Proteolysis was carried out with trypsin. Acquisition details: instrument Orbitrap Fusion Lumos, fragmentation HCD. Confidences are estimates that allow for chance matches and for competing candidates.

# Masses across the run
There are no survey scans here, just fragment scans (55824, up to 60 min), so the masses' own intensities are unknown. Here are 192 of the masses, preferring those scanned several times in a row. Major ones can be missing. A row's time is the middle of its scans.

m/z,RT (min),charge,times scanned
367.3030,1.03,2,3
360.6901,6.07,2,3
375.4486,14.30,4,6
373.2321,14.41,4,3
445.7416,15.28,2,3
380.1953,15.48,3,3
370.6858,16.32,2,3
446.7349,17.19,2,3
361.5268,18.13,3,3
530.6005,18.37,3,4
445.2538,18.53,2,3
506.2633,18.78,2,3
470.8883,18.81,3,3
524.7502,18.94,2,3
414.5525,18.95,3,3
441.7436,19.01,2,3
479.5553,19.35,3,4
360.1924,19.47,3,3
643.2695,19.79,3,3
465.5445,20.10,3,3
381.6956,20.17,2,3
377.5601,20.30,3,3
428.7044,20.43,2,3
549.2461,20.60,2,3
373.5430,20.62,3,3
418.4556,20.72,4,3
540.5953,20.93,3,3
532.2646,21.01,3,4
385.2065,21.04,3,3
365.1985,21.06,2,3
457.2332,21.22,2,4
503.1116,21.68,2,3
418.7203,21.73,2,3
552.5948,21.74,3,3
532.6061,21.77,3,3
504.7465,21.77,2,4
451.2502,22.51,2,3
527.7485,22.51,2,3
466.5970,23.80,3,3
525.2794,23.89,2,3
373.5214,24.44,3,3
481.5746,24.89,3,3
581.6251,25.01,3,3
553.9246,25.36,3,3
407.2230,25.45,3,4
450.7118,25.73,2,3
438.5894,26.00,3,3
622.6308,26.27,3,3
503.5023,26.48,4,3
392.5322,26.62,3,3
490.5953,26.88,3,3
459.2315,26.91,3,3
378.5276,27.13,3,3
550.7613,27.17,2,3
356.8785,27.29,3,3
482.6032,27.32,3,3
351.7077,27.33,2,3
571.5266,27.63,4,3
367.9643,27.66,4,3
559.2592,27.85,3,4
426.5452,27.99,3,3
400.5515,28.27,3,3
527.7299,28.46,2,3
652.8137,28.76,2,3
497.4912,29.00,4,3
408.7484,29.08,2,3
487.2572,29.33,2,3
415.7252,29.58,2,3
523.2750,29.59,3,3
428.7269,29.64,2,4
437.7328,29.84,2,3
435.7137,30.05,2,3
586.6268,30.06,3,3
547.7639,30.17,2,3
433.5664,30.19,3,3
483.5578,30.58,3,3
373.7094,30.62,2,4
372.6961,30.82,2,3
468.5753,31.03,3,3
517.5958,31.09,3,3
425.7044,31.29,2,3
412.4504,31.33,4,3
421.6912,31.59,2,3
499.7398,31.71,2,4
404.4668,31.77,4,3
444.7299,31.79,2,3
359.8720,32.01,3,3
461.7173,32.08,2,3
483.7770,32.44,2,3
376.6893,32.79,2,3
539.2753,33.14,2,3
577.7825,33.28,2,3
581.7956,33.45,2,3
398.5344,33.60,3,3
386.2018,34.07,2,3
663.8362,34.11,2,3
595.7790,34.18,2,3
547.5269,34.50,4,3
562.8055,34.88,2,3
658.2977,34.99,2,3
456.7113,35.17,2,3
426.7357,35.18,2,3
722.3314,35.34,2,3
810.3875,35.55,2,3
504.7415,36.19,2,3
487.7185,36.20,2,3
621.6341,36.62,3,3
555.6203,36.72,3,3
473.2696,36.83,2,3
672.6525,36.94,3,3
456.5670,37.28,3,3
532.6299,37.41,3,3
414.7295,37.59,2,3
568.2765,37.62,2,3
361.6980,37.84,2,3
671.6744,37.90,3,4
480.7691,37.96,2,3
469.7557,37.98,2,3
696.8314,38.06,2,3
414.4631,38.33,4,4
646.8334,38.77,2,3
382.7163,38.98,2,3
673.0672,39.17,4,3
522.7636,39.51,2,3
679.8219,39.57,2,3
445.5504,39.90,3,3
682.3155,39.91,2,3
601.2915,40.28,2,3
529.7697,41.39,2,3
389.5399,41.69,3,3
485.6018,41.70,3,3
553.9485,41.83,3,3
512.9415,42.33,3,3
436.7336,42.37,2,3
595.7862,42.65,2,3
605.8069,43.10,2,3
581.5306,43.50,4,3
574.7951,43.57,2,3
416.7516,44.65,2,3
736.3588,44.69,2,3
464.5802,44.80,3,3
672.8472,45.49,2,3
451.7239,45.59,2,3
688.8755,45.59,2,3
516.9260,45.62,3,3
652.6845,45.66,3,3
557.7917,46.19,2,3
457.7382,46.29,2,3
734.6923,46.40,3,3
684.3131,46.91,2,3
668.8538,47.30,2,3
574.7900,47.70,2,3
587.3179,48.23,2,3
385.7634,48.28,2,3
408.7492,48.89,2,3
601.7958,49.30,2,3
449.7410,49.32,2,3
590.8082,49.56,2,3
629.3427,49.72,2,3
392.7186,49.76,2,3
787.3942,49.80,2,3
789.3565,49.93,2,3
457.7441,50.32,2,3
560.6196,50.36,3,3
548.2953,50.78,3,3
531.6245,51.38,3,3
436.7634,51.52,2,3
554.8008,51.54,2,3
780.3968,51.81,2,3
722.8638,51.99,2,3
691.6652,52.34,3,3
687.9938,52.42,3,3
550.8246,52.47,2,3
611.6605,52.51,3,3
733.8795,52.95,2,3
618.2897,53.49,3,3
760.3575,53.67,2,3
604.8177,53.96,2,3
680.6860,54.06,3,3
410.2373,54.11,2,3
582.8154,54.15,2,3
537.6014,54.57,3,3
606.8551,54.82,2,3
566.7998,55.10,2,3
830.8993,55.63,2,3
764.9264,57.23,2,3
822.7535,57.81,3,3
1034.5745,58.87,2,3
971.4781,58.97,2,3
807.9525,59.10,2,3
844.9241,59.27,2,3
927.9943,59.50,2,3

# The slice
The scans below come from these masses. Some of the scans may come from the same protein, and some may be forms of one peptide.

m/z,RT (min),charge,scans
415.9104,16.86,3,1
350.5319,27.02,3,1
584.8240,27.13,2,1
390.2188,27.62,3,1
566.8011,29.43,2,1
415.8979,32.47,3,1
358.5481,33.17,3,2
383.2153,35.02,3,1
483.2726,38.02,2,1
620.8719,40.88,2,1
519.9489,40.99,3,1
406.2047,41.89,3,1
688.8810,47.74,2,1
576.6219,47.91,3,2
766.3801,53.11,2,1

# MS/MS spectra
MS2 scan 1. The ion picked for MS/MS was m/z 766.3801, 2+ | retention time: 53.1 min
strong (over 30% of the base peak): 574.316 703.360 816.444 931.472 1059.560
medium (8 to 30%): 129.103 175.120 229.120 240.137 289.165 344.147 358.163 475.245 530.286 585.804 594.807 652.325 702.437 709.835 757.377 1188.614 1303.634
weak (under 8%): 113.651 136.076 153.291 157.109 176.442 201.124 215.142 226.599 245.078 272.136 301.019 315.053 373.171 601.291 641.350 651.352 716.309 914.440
Best candidate: IDDEKDLEVWNR
Chance of being right: 99%
Fragment ions: 157.109 -> y(1)-H2O, 175.120 -> y(1), 201.124 -> a(2), 229.120 -> b(2), 245.078 -> int. DE, 272.136 -> y(2)-NH3, 289.165 -> y(2), 344.147 -> b(3), 358.163 -> int. DLE, 475.245 -> y(3), 530.286 -> y(8)^2, 574.316 -> y(4), 585.804 -> y(9)-H2O^2, 594.807 -> y(9)^2, 601.291 -> b(5), 652.325 -> y(10)^2, 703.360 -> y(5), 709.835 -> y(11)^2, 716.309 -> b(6), 757.377 -> p-H2O^2, 816.444 -> y(6), 914.440 -> y(7)-NH3, 931.472 -> y(7), 1059.560 -> y(8), 1188.614 -> y(9), 1303.634 -> y(10)

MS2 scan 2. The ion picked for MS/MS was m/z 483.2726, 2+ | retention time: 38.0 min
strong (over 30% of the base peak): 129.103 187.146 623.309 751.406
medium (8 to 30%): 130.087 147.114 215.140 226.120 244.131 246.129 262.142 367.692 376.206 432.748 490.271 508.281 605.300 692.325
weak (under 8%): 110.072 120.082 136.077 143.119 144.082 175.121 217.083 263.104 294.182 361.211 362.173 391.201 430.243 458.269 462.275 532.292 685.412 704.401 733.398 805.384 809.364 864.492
Best candidate: TLKDFVDK
Chance of being right: 99%
Fragment ions: 120.082 -> imm F, 129.103 -> y(1)-H2O, 130.087 -> y(1)-NH3, 147.114 -> y(1), 187.146 -> a(2), 215.140 -> b(2), 244.131 -> y(2)-H2O, 246.129 -> y(4)-NH3^2, 262.142 -> y(2), 263.104 -> int. DF, 361.211 -> y(3), 362.173 -> int. DFV, 367.692 -> y(6)-NH3^2, 376.206 -> y(6)^2, 391.201 -> int. KDF, 432.748 -> y(7)^2, 458.269 -> b(4), 490.271 -> y(4)-H2O, 508.281 -> y(4), 605.300 -> y(5)-H2O, 623.309 -> y(5), 704.401 -> b(6), 733.398 -> y(6)-H2O, 751.406 -> y(6), 864.492 -> y(7)

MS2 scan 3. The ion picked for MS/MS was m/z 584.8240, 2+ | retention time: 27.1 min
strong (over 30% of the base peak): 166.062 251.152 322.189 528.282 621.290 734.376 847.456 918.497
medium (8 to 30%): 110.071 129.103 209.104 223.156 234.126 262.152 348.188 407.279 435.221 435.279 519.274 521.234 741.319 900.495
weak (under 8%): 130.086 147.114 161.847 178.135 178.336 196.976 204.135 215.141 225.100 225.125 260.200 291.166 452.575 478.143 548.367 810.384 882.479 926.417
Best candidate: IHAIIGESGSGK
Chance of being right: 99%
Fragment ions: 110.071 -> imm H, 129.103 -> y(1)-H2O, 130.086 -> y(1)-NH3, 147.114 -> y(1), 204.135 -> y(2), 209.104 -> int. HA, 223.156 -> a(2), 251.152 -> b(2), 291.166 -> y(3), 322.189 -> b(3), 348.188 -> y(4), 407.279 -> a(4), 435.221 -> y(5), 435.279 -> b(4), 519.274 -> y(11)-H2O^2, 528.282 -> y(11)^2, 548.367 -> b(5), 621.290 -> y(7), 734.376 -> y(8), 847.456 -> y(9), 900.495 -> y(10)-H2O, 918.497 -> y(10)

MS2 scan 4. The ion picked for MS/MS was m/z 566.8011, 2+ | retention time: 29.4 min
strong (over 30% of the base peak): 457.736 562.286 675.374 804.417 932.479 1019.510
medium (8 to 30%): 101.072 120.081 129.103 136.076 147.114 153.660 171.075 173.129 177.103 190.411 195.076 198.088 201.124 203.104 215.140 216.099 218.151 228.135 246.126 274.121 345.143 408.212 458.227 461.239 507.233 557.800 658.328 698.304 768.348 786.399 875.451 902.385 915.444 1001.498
Best candidate: LSQEITNEAK
Chance of being right: 99%
Fragment ions: 101.072 -> imm Q, 129.103 -> y(1)-H2O, 147.114 -> y(1), 173.129 -> a(2), 198.088 -> int. SQ-H2O, 201.124 -> b(2), 215.140 -> int. IT, 216.099 -> int. SQ, 218.151 -> y(2), 345.143 -> int. SQE, 457.736 -> y(8)-H2O^2, 458.227 -> b(4), 461.239 -> y(4), 557.800 -> p-H2O^2, 562.286 -> y(5), 675.374 -> y(6), 786.399 -> b(7), 804.417 -> y(7), 915.444 -> b(8), 932.479 -> y(8), 1001.498 -> y(9)-H2O, 1019.510 -> y(9)

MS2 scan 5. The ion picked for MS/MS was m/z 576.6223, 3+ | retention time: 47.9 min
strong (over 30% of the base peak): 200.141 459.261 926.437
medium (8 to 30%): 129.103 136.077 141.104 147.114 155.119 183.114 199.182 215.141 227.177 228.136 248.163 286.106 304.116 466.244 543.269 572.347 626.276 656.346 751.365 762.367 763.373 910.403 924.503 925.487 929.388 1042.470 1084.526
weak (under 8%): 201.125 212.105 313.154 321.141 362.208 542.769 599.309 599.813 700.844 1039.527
Best candidate: NITSDLC[Carbamidomethyl]GGTHIPNTK
Chance of being right: 99%
Fragment ions: 129.103 -> y(1)-H2O, 147.114 -> y(1), 200.141 -> a(2), 212.105 -> int. PN, 215.141 -> int. IT, 228.136 -> b(2), 248.163 -> y(2), 286.106 -> int. TSD-H2O, 304.116 -> int. TSD, 313.154 -> int. PNT, 362.208 -> y(3), 459.261 -> y(4), 542.769 -> y(10)^2, 543.269 -> y(10)^2 iso1, 572.347 -> y(5), 599.309 -> y(11)^2, 599.813 -> y(11)^2 iso1, 924.503 -> y(9), 1084.526 -> y(10)

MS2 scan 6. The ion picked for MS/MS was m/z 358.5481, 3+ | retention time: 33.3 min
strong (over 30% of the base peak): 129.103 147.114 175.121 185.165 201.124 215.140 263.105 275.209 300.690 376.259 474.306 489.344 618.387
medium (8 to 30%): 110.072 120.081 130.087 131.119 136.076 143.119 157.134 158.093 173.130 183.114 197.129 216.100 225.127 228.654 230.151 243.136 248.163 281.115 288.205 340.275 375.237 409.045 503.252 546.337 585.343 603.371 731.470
Best candidate: NEVLEITKK
Chance of being right: 99%
Fragment ions: 129.103 -> y(1)-H2O, 130.087 -> y(1)-NH3, 147.114 -> y(1), 216.100 -> a(2), 275.209 -> y(2), 300.690 -> y(5)-H2O^2, 376.259 -> y(3), 489.344 -> y(4), 618.387 -> y(5), 731.470 -> y(6)

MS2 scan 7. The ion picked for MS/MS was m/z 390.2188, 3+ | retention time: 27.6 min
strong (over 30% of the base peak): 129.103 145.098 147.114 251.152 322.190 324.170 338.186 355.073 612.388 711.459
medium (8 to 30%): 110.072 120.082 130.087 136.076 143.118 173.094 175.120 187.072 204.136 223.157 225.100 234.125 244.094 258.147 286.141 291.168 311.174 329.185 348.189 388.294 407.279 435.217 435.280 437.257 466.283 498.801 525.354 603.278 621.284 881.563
Same neutral mass as scan 3, at another charge and at about the same time. Shared peaks include that scan's b(3), b(4), y(1), y(2), y(3), y(4), y(5) and y(7).
Best candidate: IHAIIGESGSGK
Chance of being right: 99%
Fragment ions: 110.072 -> imm H, 129.103 -> y(1)-H2O, 130.087 -> y(1)-NH3, 147.114 -> y(1), 204.136 -> y(2), 223.157 -> a(2), 251.152 -> b(2), 291.168 -> y(3), 322.190 -> b(3), 348.189 -> y(4), 407.279 -> a(4), 435.217 -> y(5), 435.280 -> b(4), 603.278 -> y(7)-H2O, 621.284 -> y(7)

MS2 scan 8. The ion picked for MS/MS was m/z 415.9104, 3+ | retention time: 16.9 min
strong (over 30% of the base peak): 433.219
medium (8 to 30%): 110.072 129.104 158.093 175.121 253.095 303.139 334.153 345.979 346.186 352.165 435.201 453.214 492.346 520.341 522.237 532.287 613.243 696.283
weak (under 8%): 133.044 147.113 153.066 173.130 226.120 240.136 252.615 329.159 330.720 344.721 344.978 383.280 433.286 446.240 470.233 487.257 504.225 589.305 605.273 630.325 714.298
Best candidate: RLLHPAAPENK
Chance of being right: 90%
Fragment ions: 110.072 -> imm H, 129.104 -> y(1)-H2O, 147.113 -> y(1), 344.721 -> b(6)^2, 383.280 -> b(3), 470.233 -> y(4)-NH3, 487.257 -> y(4), 492.346 -> a(4), 520.341 -> b(4)

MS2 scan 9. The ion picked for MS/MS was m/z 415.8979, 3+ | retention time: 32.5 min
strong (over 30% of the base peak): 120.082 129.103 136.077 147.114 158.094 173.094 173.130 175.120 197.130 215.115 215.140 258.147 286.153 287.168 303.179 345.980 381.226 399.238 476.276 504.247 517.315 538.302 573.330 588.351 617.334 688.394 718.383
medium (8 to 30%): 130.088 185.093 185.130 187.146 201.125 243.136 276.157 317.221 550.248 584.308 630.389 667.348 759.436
Best candidate: KADLSSAPSIEK
Chance of being right: 90%
Fragment ions: 129.103 -> y(1)-H2O, 130.088 -> y(1)-NH3, 147.114 -> y(1), 258.147 -> b(5)^2, 276.157 -> y(2), 287.168 -> y(5)^2, 476.276 -> y(4), 573.330 -> y(5), 584.308 -> b(6)-H2O

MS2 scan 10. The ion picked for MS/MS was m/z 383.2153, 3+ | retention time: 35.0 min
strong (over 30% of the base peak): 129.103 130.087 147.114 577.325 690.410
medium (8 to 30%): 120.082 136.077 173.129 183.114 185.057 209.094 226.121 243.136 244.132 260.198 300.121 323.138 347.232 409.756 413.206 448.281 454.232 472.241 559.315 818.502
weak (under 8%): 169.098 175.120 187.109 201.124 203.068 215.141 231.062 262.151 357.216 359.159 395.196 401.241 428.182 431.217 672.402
Best candidate: VDDKLETSIK
Chance of being right: 99%
Fragment ions: 129.103 -> y(1)-H2O, 130.087 -> y(1)-NH3, 147.114 -> y(1), 173.129 -> int. SI-CO, 183.114 -> int. SI-H2O, 187.109 -> a(2), 201.124 -> int. SI, 203.068 -> int. DD-CO, 215.141 -> int. LE-CO, 231.062 -> int. DD, 243.136 -> int. LE, 244.132 -> int. DK, 260.198 -> y(2), 347.232 -> y(3), 357.216 -> int. DKL, 359.159 -> int. DDK, 401.241 -> y(7)-NH3^2, 409.756 -> y(7)^2, 431.217 -> int. LETS, 448.281 -> y(4), 472.241 -> int. DDKL, 559.315 -> y(5)-H2O, 577.325 -> y(5), 672.402 -> y(6)-H2O, 690.410 -> y(6), 818.502 -> y(7)

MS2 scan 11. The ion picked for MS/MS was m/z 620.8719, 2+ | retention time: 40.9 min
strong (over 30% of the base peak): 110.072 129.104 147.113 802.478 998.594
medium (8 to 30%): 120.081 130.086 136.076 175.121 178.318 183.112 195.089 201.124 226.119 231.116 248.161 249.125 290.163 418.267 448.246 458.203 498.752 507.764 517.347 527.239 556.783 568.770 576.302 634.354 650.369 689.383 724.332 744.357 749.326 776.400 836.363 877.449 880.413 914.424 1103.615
Best candidate: KNPVLLQSVDK
Chance of being right: 99%
Fragment ions: 129.104 -> y(1)-H2O, 130.086 -> y(1)-NH3, 147.113 -> y(1), 226.119 -> b(2)-NH3, 448.246 -> y(4), 576.302 -> y(5), 689.383 -> y(6), 802.478 -> y(7), 998.594 -> y(9)

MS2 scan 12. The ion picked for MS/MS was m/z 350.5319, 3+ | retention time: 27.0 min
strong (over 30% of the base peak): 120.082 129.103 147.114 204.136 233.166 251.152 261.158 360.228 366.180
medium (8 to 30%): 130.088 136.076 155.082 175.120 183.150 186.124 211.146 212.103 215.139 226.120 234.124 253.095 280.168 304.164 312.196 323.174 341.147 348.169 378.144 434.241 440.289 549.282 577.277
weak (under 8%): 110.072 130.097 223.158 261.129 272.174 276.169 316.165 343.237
Best candidate: LHDPNLVGGK
Chance of being right: 99%
Fragment ions: 110.072 -> imm H, 129.103 -> y(1)-H2O, 130.088 -> y(1)-NH3, 147.114 -> y(1), 186.124 -> y(2)-H2O, 204.136 -> y(2), 212.103 -> int. PN, 223.158 -> a(2), 251.152 -> b(2), 253.095 -> int. HD, 261.158 -> y(3), 348.169 -> b(3)-H2O, 360.228 -> y(4), 366.180 -> b(3), 549.282 -> a(5), 577.277 -> b(5)

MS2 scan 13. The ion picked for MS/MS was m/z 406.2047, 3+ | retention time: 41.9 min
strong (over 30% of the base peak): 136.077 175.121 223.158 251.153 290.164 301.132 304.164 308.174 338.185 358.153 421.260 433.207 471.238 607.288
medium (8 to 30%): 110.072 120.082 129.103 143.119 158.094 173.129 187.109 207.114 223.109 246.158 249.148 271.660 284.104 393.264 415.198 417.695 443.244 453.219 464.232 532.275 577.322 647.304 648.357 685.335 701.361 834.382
Best candidate: YHGLVDVEER
Chance of being right: 99%
Fragment ions: 110.072 -> imm H, 136.077 -> imm Y, 158.094 -> y(1)-NH3, 175.121 -> y(1), 301.132 -> b(2), 304.164 -> y(2), 308.174 -> int. HGL, 358.153 -> b(3), 415.198 -> y(3)-H2O, 433.207 -> y(3), 443.244 -> a(4), 471.238 -> b(4), 532.275 -> y(4), 647.304 -> y(5), 685.335 -> b(6)

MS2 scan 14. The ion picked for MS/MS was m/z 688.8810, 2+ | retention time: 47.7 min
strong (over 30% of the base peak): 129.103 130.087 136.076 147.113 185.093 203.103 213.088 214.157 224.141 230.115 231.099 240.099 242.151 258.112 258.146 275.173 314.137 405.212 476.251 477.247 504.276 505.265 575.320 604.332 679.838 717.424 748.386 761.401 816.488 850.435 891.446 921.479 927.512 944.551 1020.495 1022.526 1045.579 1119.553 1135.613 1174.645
Best candidate: QILTATSDGTIAGK picked at isotope +1
Chance of being right: 55%
Lower-ranked matches: something unlisted (45%)
Fragment ions: 129.103 -> y(1)-H2O, 130.087 -> y(1)-NH3, 147.113 -> y(1), 214.157 -> a(2), 224.141 -> b(2)-H2O, 242.151 -> b(2), 258.146 -> y(3)-NH3, 275.173 -> y(3), 748.386 -> y(8)

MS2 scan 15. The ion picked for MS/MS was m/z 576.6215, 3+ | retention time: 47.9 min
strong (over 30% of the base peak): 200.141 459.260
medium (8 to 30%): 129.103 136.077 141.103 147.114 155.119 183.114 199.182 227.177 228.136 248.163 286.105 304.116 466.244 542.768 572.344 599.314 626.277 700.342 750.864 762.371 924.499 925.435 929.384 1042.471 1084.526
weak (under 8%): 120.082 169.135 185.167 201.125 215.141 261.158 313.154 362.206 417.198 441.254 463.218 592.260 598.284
The same precursor as scan 5 and at about the same time. Recurring here: that scan's y(2), y(3), y(4), y(5), y(9), y(10), y(10)^2 and y(11)^2.
Best candidate: NITSDLC[Carbamidomethyl]GGTHIPNTK
Chance of being right: 99%
Fragment ions: 129.103 -> y(1)-H2O, 147.114 -> y(1), 200.141 -> a(2), 215.141 -> int. IT, 228.136 -> b(2), 248.163 -> y(2), 286.105 -> int. TSD-H2O, 304.116 -> int. TSD, 313.154 -> int. PNT, 362.206 -> y(3), 417.198 -> int. ITSD, 441.254 -> y(4)-H2O, 459.260 -> y(4), 542.768 -> y(10)^2, 572.344 -> y(5), 599.314 -> y(11)^2, 700.342 -> y(13)^2, 750.864 -> y(14)^2, 924.499 -> y(9), 1084.526 -> y(10)

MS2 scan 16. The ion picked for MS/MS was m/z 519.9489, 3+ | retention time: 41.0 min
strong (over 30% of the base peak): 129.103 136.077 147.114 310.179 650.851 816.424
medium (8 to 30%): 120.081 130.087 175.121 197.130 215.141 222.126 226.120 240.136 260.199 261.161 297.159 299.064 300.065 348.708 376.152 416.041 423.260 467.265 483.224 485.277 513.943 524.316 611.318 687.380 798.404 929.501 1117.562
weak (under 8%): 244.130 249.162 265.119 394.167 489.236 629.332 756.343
Best candidate: EKGADKIEYTIYK
Chance of being right: 99%
Fragment ions: 129.103 -> y(1)-H2O, 130.087 -> y(1)-NH3, 136.077 -> imm Y, 147.114 -> y(1), 197.130 -> int. TI-H2O, 215.141 -> int. TI, 240.136 -> b(2)-H2O, 244.130 -> int. DK, 265.119 -> int. YT, 297.159 -> b(3)-H2O, 310.179 -> y(2), 376.152 -> int. EYT-H2O, 394.167 -> int. EYT, 423.260 -> y(3), 483.224 -> b(5)-H2O, 513.943 -> p-H2O^3, 524.316 -> y(4), 611.318 -> b(6)-H2O, 629.332 -> b(6), 650.851 -> y(11)^2, 687.380 -> y(5), 798.404 -> y(6)-H2O, 816.424 -> y(6), 929.501 -> y(7), 1117.562 -> b(10)-H2O

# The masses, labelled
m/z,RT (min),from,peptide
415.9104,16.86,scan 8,RLLHPAAPENK
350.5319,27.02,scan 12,LHDPNLVGGK
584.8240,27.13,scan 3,IHAIIGESGSGK
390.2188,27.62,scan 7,IHAIIGESGSGK
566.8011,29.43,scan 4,LSQEITNEAK
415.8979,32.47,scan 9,KADLSSAPSIEK
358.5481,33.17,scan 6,NEVLEITKK
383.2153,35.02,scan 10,VDDKLETSIK
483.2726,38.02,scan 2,TLKDFVDK
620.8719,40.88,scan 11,KNPVLLQSVDK
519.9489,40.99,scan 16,EKGADKIEYTIYK
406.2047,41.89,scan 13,YHGLVDVEER
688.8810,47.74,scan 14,QILTATSDGTIAGK picked at isotope +1 (uncertain)
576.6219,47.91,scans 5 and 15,NITSDLC[Carbamidomethyl]GGTHIPNTK
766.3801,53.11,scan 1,IDDEKDLEVWNR